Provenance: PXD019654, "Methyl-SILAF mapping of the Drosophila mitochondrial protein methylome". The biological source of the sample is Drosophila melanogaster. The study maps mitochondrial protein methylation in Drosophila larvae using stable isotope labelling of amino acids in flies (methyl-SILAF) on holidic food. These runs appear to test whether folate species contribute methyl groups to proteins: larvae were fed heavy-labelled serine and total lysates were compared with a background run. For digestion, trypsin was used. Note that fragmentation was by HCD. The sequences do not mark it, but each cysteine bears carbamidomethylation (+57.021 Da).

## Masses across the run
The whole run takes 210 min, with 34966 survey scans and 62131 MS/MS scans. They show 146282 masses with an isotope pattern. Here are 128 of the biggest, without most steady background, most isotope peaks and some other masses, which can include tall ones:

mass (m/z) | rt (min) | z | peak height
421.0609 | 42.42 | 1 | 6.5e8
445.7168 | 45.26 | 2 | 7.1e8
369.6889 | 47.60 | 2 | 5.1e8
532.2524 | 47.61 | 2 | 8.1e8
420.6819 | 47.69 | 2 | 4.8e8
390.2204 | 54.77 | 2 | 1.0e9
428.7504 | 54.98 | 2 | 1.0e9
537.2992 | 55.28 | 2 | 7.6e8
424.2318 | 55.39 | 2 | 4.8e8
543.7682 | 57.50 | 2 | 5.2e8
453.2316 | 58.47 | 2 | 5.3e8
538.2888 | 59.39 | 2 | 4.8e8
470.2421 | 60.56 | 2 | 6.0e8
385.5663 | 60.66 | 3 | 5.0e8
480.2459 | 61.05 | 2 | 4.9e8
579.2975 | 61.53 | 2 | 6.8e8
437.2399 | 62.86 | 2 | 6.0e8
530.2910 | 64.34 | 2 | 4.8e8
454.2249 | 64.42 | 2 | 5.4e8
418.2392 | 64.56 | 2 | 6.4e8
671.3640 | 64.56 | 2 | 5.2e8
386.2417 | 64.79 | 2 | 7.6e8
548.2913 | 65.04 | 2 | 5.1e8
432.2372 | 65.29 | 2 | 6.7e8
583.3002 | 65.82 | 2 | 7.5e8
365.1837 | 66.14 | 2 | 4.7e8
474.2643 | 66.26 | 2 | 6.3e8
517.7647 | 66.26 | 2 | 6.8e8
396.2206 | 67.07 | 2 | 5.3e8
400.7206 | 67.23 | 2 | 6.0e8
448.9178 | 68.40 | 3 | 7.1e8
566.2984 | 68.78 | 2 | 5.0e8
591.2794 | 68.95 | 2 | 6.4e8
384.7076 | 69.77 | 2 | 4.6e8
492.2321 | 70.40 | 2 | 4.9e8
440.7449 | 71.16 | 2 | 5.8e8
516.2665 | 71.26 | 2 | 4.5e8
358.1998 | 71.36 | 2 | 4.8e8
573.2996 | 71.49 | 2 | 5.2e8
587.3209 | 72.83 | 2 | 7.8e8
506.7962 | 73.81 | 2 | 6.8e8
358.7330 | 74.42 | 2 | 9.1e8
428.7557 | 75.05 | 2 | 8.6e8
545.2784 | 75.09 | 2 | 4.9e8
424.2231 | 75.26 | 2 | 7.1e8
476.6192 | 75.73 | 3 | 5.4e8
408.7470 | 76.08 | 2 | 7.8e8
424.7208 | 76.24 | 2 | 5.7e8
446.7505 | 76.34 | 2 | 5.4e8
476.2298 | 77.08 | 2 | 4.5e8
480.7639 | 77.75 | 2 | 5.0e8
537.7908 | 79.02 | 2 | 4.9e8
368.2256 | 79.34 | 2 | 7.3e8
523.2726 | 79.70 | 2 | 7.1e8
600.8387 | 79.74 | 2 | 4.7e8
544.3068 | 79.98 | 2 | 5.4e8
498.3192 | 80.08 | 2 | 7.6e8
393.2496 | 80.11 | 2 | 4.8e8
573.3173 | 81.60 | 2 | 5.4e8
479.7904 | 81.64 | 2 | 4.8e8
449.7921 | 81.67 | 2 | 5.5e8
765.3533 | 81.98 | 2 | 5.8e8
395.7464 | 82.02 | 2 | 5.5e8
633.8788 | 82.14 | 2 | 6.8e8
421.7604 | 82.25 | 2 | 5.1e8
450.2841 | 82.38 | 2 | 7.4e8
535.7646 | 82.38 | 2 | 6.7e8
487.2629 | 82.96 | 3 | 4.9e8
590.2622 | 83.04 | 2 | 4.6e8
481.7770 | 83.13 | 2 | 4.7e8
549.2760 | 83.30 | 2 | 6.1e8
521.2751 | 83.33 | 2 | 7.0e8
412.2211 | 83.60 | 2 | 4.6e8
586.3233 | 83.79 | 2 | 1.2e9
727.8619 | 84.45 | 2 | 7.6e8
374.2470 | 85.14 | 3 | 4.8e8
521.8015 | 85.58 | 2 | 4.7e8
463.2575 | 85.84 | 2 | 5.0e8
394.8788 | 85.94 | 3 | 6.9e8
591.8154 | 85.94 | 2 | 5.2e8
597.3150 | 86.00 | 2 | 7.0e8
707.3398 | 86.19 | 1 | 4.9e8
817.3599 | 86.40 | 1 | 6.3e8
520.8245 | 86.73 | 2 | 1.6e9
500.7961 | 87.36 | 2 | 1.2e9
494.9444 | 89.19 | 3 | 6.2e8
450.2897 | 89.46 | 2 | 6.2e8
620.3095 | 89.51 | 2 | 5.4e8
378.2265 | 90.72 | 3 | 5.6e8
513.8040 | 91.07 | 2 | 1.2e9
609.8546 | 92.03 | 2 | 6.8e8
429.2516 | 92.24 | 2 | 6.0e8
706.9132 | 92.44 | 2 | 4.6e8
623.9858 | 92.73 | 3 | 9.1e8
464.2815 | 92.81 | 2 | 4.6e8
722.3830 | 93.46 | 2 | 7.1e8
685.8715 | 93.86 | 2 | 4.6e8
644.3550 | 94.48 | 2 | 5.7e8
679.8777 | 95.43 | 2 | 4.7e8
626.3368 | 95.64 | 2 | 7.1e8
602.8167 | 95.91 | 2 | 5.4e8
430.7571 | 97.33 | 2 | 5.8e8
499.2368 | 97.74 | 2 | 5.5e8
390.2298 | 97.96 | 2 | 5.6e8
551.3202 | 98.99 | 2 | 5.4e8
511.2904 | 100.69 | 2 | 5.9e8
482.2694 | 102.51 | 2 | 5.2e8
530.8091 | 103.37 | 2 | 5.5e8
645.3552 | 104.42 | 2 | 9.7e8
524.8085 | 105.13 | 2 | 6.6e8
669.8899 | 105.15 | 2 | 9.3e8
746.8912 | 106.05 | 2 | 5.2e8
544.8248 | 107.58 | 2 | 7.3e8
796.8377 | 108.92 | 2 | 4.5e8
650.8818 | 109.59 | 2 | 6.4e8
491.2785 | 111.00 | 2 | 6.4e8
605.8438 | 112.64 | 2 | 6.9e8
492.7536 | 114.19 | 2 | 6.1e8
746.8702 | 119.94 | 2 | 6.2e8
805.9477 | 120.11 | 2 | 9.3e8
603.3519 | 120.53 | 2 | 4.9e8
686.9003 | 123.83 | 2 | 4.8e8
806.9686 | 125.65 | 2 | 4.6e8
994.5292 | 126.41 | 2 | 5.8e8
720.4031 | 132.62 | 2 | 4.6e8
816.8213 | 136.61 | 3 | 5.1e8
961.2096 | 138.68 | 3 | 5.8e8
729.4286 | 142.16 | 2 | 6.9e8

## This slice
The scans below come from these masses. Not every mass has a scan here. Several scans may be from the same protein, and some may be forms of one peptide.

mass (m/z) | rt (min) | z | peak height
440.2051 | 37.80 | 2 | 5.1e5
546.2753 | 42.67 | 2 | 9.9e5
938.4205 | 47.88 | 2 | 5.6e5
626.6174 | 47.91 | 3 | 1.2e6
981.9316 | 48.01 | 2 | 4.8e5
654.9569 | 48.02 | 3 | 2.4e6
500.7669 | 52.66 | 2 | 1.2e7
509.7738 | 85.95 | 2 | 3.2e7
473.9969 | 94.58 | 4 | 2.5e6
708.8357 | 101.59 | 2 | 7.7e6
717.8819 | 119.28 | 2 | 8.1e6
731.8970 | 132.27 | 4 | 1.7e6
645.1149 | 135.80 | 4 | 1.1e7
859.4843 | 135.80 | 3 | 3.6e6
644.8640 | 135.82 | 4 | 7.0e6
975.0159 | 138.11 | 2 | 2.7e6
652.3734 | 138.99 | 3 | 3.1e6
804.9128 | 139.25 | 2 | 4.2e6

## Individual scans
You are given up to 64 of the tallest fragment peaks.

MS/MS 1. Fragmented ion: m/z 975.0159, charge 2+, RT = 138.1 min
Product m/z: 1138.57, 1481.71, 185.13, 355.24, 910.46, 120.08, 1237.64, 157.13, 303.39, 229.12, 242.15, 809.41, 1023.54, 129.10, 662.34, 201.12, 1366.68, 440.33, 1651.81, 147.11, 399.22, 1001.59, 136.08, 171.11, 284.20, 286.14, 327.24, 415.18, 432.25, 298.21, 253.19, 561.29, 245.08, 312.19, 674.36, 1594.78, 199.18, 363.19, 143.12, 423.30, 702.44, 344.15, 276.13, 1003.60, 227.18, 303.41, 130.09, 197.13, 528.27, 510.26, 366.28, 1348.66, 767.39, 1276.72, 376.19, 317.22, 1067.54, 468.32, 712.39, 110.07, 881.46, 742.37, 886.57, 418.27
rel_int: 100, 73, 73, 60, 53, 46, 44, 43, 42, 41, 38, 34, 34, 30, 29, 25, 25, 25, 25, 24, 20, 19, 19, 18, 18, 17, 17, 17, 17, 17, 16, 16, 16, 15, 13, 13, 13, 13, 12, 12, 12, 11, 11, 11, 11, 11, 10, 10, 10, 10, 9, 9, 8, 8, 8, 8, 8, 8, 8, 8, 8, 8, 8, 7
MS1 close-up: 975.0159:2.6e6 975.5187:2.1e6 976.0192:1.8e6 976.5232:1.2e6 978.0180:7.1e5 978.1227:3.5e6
Leading candidate: ALLGLDEVDLTFTEDAVK
Posterior probability: 99%
Labelled peaks: immonium F at 120.08 | y1-H2O at 129.10 | y1-NH3 at 130.09 | int(LG-CO) at 143.12 | y1 at 147.11 | a2 at 157.13 | int(LG) at 171.11 | b2 at 185.13 | int(LL-CO) at 199.18 | int(LD-CO) at 201.12 | int(LL) at 227.18 | int(LD) at 229.12 | int(DE) at 245.08 | int(LLG) at 284.20 | int(GLD) at 286.14 | b3 at 298.21 | y3 at 317.22 | a4 at 327.24 | int(DEV) at 344.15 | b4 at 355.24 | int(LGLD) at 399.22 | int(GLDE) at 415.18 | y4 at 432.25 | a5 at 440.33 | b5 at 468.32 | y5 at 561.29 | y6 at 662.34 | b7 at 712.39 | y7 at 809.41 | y8 at 910.46 | y9 at 1023.54 | y10 at 1138.57 | y11 at 1237.64 | y12-H2O at 1348.66 | y12 at 1366.68 | y13 at 1481.71 | y14 at 1594.78 | y15 at 1651.81

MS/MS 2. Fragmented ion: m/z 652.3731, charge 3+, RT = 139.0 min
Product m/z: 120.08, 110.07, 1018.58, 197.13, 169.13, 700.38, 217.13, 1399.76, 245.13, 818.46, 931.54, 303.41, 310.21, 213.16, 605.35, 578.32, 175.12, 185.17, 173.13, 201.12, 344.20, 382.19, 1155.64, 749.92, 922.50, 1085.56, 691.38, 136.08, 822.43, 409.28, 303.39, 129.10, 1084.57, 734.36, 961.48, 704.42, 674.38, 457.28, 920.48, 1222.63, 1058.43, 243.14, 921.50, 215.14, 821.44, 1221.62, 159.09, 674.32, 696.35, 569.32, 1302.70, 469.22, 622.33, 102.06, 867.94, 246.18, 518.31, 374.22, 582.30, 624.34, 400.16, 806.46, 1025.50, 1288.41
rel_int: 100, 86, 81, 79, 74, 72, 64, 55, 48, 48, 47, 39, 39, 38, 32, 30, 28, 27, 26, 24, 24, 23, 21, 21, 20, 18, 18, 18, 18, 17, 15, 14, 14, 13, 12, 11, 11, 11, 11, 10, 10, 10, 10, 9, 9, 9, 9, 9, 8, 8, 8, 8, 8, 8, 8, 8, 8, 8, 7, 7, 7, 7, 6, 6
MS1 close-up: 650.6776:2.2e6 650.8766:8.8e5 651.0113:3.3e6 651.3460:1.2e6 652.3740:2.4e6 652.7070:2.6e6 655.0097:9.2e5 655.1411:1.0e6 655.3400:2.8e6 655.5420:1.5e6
Leading candidate: FPVIVPFHSLNVSMLVR
Posterior probability: 99%
Labelled peaks: immonium H at 110.07 | immonium F at 120.08 | int(PV-CO) at 169.13 | int(SL-CO) at 173.13 | y1 at 175.12 | int(VI-CO) at 185.17 | int(PV) at 197.13 | int(SL) at 201.12 | int(VI) at 213.16 | a2 at 217.13 | b2 at 245.13 | int(PVI) at 310.21 | b3 at 344.20 | int(PFH) at 382.19 | int(PVIV) at 409.28 | b4 at 457.28 | int(PFHS) at 469.22 | y4 at 518.31 | y10-H2O^2+ at 569.32 | y10^2+ at 578.32 | int(PFHSL) at 582.30 | y5 at 605.35 | y12-H2O^2+ at 691.38 | int(PFHSLN) at 696.35 | y12^2+ at 700.38 | y6 at 704.42 | y13^2+ at 749.92 | y14^2+ at 806.46 | y7 at 818.46 | y8 at 931.54 | y9 at 1018.58 | y10 at 1155.64 | y11 at 1302.70 | y12 at 1399.76

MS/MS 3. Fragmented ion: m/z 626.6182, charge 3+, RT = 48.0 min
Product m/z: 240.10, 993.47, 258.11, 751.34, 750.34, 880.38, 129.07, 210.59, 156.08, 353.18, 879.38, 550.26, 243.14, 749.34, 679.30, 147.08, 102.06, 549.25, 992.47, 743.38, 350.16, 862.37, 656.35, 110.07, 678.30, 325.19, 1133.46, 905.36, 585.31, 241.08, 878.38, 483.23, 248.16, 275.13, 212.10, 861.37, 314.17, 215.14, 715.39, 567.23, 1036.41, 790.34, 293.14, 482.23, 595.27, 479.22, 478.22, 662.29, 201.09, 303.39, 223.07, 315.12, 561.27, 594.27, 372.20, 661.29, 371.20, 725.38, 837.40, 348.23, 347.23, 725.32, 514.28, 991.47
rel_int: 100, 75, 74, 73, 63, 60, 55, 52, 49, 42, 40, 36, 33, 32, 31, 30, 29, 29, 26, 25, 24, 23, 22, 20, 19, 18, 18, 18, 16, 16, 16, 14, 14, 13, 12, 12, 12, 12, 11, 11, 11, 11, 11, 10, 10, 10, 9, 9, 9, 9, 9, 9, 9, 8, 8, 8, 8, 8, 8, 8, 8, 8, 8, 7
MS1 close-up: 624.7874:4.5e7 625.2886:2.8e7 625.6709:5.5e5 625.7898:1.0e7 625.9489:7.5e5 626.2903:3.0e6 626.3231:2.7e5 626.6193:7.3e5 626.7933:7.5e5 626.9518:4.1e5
Leading candidate: RAAQSAASPMDNDQEER selected as M+2
Posterior probability: 90%
Labelled peaks: immonium E at 102.06 | b8^2+ at 372.20 | b5 at 514.28 | y4 at 561.27 | y9^2+ at 567.23 | b6 at 585.31 | b7 at 656.35 | a8 at 715.39 | b8-H2O at 725.38 | b8 at 743.38 | y6 at 790.34 | y7 at 905.36 | y8 at 1036.41 | y9 at 1133.46

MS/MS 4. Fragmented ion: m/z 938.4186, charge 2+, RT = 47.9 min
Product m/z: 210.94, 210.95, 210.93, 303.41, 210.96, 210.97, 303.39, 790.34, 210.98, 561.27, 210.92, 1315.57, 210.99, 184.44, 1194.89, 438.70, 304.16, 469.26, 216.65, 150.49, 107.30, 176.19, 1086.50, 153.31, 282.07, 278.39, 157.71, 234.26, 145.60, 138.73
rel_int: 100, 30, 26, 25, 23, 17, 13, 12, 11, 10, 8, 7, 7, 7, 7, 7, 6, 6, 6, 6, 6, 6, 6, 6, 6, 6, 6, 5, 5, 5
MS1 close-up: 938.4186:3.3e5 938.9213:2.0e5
Leading candidate: RAAQSAASPMDNDQEER
Posterior probability: 60%
Labelled peaks: y2 at 304.16 | y4 at 561.27 | y6 at 790.34 | b11 at 1086.50 | b13 at 1315.57

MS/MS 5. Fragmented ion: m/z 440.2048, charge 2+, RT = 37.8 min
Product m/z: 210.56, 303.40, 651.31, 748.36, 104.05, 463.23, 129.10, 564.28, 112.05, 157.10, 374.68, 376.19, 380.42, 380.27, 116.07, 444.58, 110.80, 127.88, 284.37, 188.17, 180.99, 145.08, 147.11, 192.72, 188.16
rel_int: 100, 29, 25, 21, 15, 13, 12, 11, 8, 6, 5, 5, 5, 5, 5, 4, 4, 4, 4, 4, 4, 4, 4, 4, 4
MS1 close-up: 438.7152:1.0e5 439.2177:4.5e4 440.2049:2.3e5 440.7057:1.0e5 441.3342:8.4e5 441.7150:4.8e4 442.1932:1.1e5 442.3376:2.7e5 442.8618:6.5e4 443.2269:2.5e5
Leading candidate: MPSTSGSGR
Posterior probability: 99%
Labelled peaks: immonium M at 104.05 | y8^2+ at 374.68 | y4 at 376.19 | y5 at 463.23 | y6 at 564.28 | y7 at 651.31 | y8 at 748.36

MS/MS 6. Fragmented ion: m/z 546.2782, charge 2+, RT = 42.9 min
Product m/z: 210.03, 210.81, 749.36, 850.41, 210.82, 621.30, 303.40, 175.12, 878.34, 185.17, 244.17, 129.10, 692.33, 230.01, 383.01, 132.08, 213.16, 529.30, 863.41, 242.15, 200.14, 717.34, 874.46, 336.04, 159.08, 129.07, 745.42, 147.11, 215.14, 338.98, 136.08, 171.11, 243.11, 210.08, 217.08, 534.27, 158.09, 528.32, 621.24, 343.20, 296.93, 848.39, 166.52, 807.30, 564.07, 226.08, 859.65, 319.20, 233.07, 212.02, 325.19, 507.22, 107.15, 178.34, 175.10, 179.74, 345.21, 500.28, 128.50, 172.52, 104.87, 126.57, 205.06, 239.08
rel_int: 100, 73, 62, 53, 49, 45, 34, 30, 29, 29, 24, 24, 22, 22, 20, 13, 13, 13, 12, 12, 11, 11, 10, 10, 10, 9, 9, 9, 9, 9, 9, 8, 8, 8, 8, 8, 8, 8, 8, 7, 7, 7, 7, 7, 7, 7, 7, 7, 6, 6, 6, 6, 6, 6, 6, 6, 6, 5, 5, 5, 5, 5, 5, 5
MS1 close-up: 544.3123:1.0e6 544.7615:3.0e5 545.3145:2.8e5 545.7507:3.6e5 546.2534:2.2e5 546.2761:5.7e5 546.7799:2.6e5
Leading candidate: AGLTGASSSNAR
Posterior probability: 99%
Labelled peaks: b2 at 129.07 | y1-NH3 at 158.09 | y1 at 175.12 | b3 at 242.15 | b4-H2O at 325.19 | b4 at 343.20 | y5 at 534.27 | y6 at 621.30 | y7 at 692.33 | y8 at 749.36 | y9 at 850.41

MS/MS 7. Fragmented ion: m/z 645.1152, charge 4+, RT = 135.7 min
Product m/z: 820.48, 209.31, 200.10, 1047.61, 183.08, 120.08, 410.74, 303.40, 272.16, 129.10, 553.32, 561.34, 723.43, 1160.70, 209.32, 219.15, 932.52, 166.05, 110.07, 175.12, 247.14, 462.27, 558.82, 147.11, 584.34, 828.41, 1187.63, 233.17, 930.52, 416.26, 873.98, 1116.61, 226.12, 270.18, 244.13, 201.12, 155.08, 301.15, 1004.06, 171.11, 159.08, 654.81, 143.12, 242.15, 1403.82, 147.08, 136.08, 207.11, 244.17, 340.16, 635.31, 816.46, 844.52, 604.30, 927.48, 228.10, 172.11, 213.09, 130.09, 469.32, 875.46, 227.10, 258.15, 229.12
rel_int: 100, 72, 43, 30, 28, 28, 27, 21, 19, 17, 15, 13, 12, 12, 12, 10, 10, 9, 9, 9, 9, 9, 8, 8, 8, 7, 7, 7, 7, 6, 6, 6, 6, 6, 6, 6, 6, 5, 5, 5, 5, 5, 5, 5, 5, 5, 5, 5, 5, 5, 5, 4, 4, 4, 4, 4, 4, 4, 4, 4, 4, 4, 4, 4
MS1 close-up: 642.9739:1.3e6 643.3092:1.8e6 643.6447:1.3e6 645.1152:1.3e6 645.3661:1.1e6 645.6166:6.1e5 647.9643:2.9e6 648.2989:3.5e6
Leading candidate: AQTGIVFLDEVDKIGAVPGIHQLR selected as M+1
Posterior probability: 99%
Labelled peaks: immonium H at 110.07 | immonium F at 120.08 | int(GI-CO) at 143.12 | int(PG) at 155.08 | int(TG) at 159.08 | int(GI) at 171.11 | a2 at 172.11 | y1 at 175.12 | b2-NH3 at 183.08 | b2 at 200.10 | int(LD-CO) at 201.12 | int(VF-CO) at 219.15 | int(LD) at 229.12 | int(QL) at 242.15 | int(DK) at 244.13 | int(VF) at 247.14 | int(GIV) at 270.18 | int(TGI) at 272.16 | b3 at 301.15 | b4-H2O at 340.16 | y7^2+ at 410.74 | y3 at 416.26 | y4 at 553.32 | y6 at 723.43 | y15^2+ at 816.46 | y7 at 820.48 | y16^2+ at 873.98 | y17^2+ at 930.52 | y18^2+ at 1004.06 | y10 at 1047.61 | y11 at 1160.70 | y13 at 1403.82

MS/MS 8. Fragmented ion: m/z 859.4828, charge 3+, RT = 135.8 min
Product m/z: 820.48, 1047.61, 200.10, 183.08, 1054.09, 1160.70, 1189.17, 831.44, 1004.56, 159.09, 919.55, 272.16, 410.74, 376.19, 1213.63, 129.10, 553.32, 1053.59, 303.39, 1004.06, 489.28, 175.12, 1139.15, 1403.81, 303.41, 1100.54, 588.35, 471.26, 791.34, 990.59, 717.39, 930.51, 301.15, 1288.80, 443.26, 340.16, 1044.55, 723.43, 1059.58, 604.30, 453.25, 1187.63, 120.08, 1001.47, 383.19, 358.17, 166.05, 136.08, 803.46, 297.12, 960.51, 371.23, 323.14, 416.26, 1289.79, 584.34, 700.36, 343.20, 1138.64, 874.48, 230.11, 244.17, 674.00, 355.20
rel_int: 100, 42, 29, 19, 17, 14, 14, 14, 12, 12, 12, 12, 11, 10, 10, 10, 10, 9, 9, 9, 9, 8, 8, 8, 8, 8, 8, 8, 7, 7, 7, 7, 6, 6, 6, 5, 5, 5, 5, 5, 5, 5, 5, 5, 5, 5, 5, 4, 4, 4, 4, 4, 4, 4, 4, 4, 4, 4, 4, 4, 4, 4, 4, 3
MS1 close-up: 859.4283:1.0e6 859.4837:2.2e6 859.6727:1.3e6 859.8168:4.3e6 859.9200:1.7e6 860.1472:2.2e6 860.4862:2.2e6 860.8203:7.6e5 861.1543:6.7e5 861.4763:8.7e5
Leading candidate: AQTGIVFLDEVDKIGAVPGIHQLR
Posterior probability: 99%
Labelled peaks: immonium F at 120.08 | y1 at 175.12 | b2-NH3 at 183.08 | b2 at 200.10 | int(QT) at 230.11 | int(TGI) at 272.16 | b3 at 301.15 | b4-H2O at 340.16 | int(VDK) at 343.20 | b4 at 358.17 | int(TGIV) at 371.23 | y7^2+ at 410.74 | y3 at 416.26 | a5 at 443.26 | b5-H2O at 453.25 | b5 at 471.26 | y4 at 553.32 | b7-NH3 at 700.36 | b7 at 717.39 | y6 at 723.43 | y7-NH3 at 803.46 | y7 at 820.48 | y8 at 919.55 | y9 at 990.59 | y18^2+ at 1004.06 | y18^2+ M+1 at 1004.56 | y10 at 1047.61 | y19^2+ at 1053.59 | y19^2+ M+1 at 1054.09 | y21^2+ at 1138.64 | y21^2+ M+1 at 1139.15 | y11 at 1160.70 | y22^2+ at 1189.17 | y12 at 1288.80 | y13 at 1403.81

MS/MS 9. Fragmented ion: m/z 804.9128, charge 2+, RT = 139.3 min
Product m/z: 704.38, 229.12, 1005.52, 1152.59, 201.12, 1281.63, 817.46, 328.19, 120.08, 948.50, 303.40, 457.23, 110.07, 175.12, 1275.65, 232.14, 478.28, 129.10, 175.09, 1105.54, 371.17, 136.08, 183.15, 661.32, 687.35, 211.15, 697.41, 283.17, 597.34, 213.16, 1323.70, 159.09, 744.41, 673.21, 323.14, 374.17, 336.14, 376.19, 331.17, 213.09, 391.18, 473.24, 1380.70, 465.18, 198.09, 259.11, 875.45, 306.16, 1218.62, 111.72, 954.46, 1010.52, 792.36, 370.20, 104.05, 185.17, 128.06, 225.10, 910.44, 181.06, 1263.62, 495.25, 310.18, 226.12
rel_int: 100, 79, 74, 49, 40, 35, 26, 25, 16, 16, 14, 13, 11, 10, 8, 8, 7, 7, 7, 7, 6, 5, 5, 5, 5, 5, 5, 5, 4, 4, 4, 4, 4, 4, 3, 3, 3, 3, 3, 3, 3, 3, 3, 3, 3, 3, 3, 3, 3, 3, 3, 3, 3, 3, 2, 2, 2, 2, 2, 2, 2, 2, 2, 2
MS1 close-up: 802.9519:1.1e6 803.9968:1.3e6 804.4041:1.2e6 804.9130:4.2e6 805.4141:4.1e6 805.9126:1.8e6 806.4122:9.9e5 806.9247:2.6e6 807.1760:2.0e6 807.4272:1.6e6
Leading candidate: DLVEFGMIPEFVGR
Posterior probability: 99%
Labelled peaks: immonium M at 104.05 | immonium F at 120.08 | y1 at 175.12 | int(IP-CO) at 183.15 | int(LV-CO) at 185.17 | a2 at 201.12 | int(IP) at 211.15 | int(LV) at 213.16 | b2 at 229.12 | y2 at 232.14 | b3-H2O at 310.18 | b3 at 328.19 | int(FGM) at 336.14 | int(PEF) at 374.17 | int(VEF) at 376.19 | b4 at 457.23 | int(EFGM) at 465.18 | int(PEFV) at 473.24 | y4 at 478.28 | b6 at 661.32 | y6-NH3 at 687.35 | y6 at 704.38 | b7 at 792.36 | y7 at 817.46 | y8 at 948.50 | y9 at 1005.52 | y10 at 1152.59 | y11-H2O at 1263.62 | y11 at 1281.63 | y12 at 1380.70

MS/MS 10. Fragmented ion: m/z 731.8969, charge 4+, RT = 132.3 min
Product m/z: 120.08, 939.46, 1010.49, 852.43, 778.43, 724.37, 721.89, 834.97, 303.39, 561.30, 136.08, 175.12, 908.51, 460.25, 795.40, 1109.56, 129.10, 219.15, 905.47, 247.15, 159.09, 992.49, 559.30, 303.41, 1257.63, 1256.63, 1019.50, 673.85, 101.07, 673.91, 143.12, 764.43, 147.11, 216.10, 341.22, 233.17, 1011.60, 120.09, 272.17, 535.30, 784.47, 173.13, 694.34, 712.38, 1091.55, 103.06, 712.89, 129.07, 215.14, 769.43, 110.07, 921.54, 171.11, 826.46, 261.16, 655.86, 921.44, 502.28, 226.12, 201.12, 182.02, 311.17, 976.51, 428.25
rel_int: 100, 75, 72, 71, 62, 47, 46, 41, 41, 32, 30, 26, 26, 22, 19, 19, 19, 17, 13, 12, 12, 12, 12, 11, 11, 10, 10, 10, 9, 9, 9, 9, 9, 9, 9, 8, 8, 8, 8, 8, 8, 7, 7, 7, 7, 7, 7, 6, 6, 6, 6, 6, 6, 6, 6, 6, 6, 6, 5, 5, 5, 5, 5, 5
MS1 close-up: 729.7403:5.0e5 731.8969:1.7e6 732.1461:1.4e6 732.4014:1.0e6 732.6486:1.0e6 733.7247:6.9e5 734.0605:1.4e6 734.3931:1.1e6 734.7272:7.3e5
Leading candidate: KLRGETVQVDTTNILFVASGAYTGLDR
Posterior probability: 99%
Labelled peaks: immonium Q at 101.07 | immonium F at 120.08 | int(GA) at 129.07 | immonium Y at 136.08 | int(VA-CO) at 143.12 | int(VA) at 171.11 | int(TV-CO) at 173.13 | y1 at 175.12 | int(TV) at 201.12 | int(TN) at 216.10 | int(FV-CO) at 219.15 | int(LF-CO) at 233.17 | int(FV) at 247.15 | int(LF) at 261.16 | int(NIL) at 341.22 | int(TVQV) at 428.25 | y4 at 460.25 | y5 at 561.30 | b12-H2O^2+ at 655.86 | b13^2+ at 721.89 | y6 at 724.37 | b14-H2O^2+ at 769.43 | b14^2+ at 778.43 | b7 at 784.47 | y7 at 795.40 | b15-NH3^2+ at 826.46 | b15^2+ at 834.97 | y8 at 852.43 | b16^2+ at 908.51 | y9-H2O at 921.44 | y9 at 939.46 | y10-H2O at 992.49 | y10 at 1010.49 | b9 at 1011.60 | y11-H2O at 1091.55 | y11 at 1109.56 | y12 at 1256.63 | y12 M+1 at 1257.63

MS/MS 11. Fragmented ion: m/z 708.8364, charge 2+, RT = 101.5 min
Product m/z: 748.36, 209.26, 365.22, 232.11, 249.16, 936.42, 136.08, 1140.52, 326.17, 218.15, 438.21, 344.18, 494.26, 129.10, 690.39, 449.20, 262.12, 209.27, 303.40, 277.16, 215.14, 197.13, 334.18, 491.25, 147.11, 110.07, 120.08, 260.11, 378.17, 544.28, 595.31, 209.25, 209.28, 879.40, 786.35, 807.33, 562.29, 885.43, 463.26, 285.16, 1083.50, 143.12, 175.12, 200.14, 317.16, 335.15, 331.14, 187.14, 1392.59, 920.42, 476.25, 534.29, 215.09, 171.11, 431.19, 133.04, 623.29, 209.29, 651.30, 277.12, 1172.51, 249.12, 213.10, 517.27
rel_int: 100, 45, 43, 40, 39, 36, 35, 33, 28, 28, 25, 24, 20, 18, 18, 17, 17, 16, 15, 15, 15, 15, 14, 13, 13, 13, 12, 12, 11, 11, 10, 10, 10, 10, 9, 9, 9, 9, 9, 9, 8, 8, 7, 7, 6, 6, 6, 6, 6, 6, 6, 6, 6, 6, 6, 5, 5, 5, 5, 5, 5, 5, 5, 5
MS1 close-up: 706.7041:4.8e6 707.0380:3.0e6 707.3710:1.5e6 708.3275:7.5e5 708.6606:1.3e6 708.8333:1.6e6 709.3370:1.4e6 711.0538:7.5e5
Leading candidate: YLGFGMPSTSGSGR
Posterior probability: 99%
Labelled peaks: immonium F at 120.08 | immonium Y at 136.08 | y1 at 175.12 | a2 at 249.16 | int(GFG) at 262.12 | b2 at 277.16 | b3 at 334.18 | y7 at 651.30 | y8 at 748.36 | y9 at 879.40 | y10 at 936.42 | y11 at 1083.50 | y12 at 1140.52

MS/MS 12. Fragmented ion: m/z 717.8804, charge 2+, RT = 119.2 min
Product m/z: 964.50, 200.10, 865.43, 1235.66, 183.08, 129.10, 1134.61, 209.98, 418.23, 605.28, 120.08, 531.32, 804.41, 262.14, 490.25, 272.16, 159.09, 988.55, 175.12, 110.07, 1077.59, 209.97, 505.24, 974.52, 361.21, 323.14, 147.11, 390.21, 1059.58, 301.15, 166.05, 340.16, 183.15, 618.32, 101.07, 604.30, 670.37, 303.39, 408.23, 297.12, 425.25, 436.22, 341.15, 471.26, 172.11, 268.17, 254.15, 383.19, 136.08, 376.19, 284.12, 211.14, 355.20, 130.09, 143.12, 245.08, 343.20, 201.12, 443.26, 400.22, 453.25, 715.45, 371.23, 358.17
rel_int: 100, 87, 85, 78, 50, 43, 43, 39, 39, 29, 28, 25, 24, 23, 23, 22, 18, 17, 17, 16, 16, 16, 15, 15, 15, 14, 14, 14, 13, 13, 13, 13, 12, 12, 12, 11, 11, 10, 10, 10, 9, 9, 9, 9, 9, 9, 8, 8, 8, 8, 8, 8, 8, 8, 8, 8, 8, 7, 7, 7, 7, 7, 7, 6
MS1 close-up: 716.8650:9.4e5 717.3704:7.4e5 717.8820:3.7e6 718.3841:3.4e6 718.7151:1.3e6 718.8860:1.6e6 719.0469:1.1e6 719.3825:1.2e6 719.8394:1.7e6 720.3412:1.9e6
Against scan 8, this peptide measures about 1141.68 Da lighter. Shared peaks include scan 8's b2, b3, b4 and b5. Shifted by that mass: that scan's y12 to 147.11 (y1 here), y13 to 262.14 (y2 here).
Leading candidate: AQTGIVFLDEVDK
Posterior probability: 99%
Labelled peaks: immonium Q at 101.07 | immonium F at 120.08 | y1-H2O at 129.10 | y1-NH3 at 130.09 | y1 at 147.11 | a2 at 172.11 | b2-NH3 at 183.08 | b2 at 200.10 | int(DE) at 245.08 | int(TGI-H2O) at 254.15 | y2 at 262.14 | int(TGI) at 272.16 | b3-NH3 at 284.12 | b3 at 301.15 | b4-H2O at 340.16 | b4-NH3 at 341.15 | y3-H2O at 343.20 | b4 at 358.17 | y3 at 361.21 | int(TGIV) at 371.23 | int(FLD) at 376.19 | int(QTGI) at 400.22 | a5 at 443.26 | b5-H2O at 453.25 | b5 at 471.26 | y4 at 490.25 | y5 at 605.28 | y7 at 865.43 | y8 at 964.50 | y9-H2O at 1059.58 | y9 at 1077.59 | y10 at 1134.61 | y11 at 1235.66

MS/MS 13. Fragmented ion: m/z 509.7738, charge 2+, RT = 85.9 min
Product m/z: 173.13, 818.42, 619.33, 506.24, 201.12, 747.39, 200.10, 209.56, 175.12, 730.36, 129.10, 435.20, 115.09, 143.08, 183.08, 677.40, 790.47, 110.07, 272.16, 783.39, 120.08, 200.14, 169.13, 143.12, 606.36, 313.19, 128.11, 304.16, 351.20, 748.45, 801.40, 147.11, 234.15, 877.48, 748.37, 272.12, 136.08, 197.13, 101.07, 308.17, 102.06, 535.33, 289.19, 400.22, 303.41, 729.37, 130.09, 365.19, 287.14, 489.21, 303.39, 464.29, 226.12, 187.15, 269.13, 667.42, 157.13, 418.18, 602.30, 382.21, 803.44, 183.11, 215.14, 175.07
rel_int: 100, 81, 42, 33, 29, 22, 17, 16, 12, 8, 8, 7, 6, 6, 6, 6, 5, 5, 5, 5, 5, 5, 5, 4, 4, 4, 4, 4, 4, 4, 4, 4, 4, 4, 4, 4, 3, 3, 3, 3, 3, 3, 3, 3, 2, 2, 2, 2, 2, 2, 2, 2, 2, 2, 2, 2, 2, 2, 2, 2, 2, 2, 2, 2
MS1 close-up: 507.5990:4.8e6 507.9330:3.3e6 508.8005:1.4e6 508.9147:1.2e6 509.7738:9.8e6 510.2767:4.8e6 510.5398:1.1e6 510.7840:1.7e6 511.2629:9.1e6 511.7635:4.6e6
Leading candidate: SIAQLAMER
Posterior probability: 99%
Labelled peaks: immonium Q at 101.07 | immonium E at 102.06 | a2 at 173.13 | y1 at 175.12 | b2-H2O at 183.11 | int(AQ) at 200.10 | b2 at 201.12 | b3 at 272.16 | y2-NH3 at 287.14 | y2 at 304.16 | int(IAQ) at 313.19 | y6-H2O^2+ at 365.19 | b4-H2O at 382.21 | b4 at 400.22 | y3-NH3 at 418.18 | y3 at 435.20 | y4-NH3 at 489.21 | y4 at 506.24 | y5-NH3 at 602.30 | y5 at 619.33 | y6-H2O at 729.37 | y6-NH3 at 730.36 | y6 at 747.39 | y7-NH3 at 801.40 | y7 at 818.42
Likely interfering peptide: AAEAAAALGFK (2+, m/z 510.28): b2 at 143.08 | y1 at 147.11 | b3 at 272.12 | y3 at 351.20 | y4 at 464.29 | y5 at 535.33 | y6 at 606.36 | y7 at 677.40 | y9 at 877.48

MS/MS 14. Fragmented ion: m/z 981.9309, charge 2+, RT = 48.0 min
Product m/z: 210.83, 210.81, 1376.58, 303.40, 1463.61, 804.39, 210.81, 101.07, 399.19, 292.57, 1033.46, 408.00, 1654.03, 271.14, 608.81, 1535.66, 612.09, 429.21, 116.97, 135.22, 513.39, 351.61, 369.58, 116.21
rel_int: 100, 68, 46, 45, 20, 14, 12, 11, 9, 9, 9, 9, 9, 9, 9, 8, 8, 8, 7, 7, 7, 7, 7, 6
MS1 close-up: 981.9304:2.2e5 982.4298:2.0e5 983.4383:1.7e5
Leading candidate: AAQSAASPMDNDQEERDK
Posterior probability: 90%
Labelled peaks: immonium Q at 101.07 | b3 at 271.14 | b5 at 429.21 | y6 at 804.39 | y8 at 1033.46 | y11 at 1376.58 | y12 at 1463.61

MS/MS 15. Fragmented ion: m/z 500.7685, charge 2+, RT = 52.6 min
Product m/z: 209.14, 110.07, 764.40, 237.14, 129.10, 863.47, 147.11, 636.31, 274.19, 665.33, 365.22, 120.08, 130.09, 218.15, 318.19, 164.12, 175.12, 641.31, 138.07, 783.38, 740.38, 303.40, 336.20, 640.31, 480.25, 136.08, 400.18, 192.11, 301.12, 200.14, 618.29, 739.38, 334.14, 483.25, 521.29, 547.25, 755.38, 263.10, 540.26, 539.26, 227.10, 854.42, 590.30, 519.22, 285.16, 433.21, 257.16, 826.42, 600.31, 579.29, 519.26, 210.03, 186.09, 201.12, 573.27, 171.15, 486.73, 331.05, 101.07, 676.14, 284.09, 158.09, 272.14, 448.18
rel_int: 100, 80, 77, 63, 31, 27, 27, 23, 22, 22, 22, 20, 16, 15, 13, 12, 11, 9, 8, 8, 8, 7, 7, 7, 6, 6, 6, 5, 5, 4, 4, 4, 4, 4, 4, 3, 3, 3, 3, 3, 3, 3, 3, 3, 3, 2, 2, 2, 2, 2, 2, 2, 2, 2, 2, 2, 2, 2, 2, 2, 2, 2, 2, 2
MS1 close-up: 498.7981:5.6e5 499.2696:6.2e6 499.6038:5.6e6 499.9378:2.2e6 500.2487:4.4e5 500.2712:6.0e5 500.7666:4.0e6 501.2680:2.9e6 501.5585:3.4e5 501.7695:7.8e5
Leading candidate: HVVGQDFAK
Posterior probability: 99%
Labelled peaks: immonium Q at 101.07 | immonium H at 110.07 | immonium F at 120.08 | y1-H2O at 129.10 | y1-NH3 at 130.09 | y1 at 147.11 | int(GQ-CO) at 158.09 | int(GQ) at 186.09 | y2-H2O at 200.14 | y2-NH3 at 201.12 | a2 at 209.14 | y2 at 218.15 | b2 at 237.14 | int(DF) at 263.10 | int(VGQ) at 285.16 | int(GQD) at 301.12 | b3-H2O at 318.19 | int(DFA) at 334.14 | b3 at 336.20 | y3 at 365.22 | int(VGQD) at 400.18 | int(GQDF) at 448.18 | y4 at 480.25 | b5 at 521.29 | y5-H2O at 590.30 | b6 at 636.31 | y6 at 665.33 | a7 at 755.38 | y7 at 764.40 | b7 at 783.38 | a8 at 826.42 | b8 at 854.42 | y8 at 863.47

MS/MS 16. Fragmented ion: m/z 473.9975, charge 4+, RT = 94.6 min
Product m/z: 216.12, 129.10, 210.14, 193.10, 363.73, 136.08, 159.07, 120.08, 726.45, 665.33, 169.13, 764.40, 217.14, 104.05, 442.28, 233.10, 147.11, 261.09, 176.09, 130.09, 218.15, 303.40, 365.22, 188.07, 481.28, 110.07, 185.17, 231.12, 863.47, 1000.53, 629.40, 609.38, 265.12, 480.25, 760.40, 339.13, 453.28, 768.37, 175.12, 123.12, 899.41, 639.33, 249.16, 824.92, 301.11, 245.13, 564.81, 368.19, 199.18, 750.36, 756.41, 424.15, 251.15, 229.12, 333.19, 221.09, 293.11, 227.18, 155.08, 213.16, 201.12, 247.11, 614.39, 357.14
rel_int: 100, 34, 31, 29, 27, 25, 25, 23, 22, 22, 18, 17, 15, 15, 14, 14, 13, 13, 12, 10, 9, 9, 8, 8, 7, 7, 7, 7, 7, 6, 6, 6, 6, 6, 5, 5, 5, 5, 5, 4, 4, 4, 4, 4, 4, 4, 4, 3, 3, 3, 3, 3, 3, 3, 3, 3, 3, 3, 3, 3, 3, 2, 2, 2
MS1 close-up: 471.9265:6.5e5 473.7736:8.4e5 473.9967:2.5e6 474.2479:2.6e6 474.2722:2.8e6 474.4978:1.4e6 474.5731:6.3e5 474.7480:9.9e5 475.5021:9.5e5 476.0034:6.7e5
Compared with scan 15, this peptide measures about 892.44 Da heavier. Shared peaks include scan 15's y1, y2, y3, y4, y6, y7 and y8.
Leading candidate: IMEYLDKHVVGQDFAK
Posterior probability: 99%
Labelled peaks: immonium M at 104.05 | immonium H at 110.07 | immonium F at 120.08 | y1-H2O at 129.10 | y1-NH3 at 130.09 | immonium Y at 136.08 | y1 at 147.11 | y2-NH3 at 201.12 | a2 at 217.14 | y2 at 218.15 | b2 at 245.13 | int(GQD) at 301.11 | y3 at 365.22 | int(MEY) at 424.15 | y4 at 480.25 | y10^2+ at 564.81 | y6 at 665.33 | y13^2+ at 760.40 | y7 at 764.40 | y14^2+ at 824.92 | y8 at 863.47 | y9 at 1000.53

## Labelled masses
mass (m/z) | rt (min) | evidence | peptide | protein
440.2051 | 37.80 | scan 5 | MPSTSGSGR | ClpX
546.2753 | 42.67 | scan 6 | AGLTGASSSNAR | ClpX
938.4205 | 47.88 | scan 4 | RAAQSAASPMDNDQEER (uncertain) | ClpX, if the peptide is right
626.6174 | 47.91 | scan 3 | RAAQSAASPMDNDQEER selected as M+2 | ClpX
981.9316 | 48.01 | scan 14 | AAQSAASPMDNDQEERDK | ClpX
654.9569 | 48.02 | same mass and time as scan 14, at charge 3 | AAQSAASPMDNDQEERDK | ClpX
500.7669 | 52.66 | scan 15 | HVVGQDFAK | ClpX
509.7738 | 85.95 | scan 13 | SIAQLAMER | ClpX
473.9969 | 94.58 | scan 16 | IMEYLDKHVVGQDFAK | ClpX
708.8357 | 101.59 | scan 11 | YLGFGMPSTSGSGR | ClpX
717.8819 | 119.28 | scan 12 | AQTGIVFLDEVDK | ClpX
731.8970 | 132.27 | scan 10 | KLRGETVQVDTTNILFVASGAYTGLDR | ClpX
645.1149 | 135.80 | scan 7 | AQTGIVFLDEVDKIGAVPGIHQLR selected as M+1 | ClpX
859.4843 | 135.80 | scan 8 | AQTGIVFLDEVDKIGAVPGIHQLR | ClpX
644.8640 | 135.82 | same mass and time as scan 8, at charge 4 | AQTGIVFLDEVDKIGAVPGIHQLR | ClpX
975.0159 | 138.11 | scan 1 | ALLGLDEVDLTFTEDAVK | ClpX
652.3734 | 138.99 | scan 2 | FPVIVPFHSLNVSMLVR | ClpX
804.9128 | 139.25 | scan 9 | DLVEFGMIPEFVGR | ClpX

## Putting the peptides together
- Scans 1, 2, 3, 5, 6, 7, 8, 9, 10, 11, 12, 13, 14, 15 and 16: 14 peptides of Caseinolytic protease chaperone subunit, isoform C (ClpX, A0A0B4LID7). These scans cover residues 195-210, 293-304, 391-414, 444-470, 480-512, 521-551 and 566-592 of its 679 residues. Scan 4 may belong here too.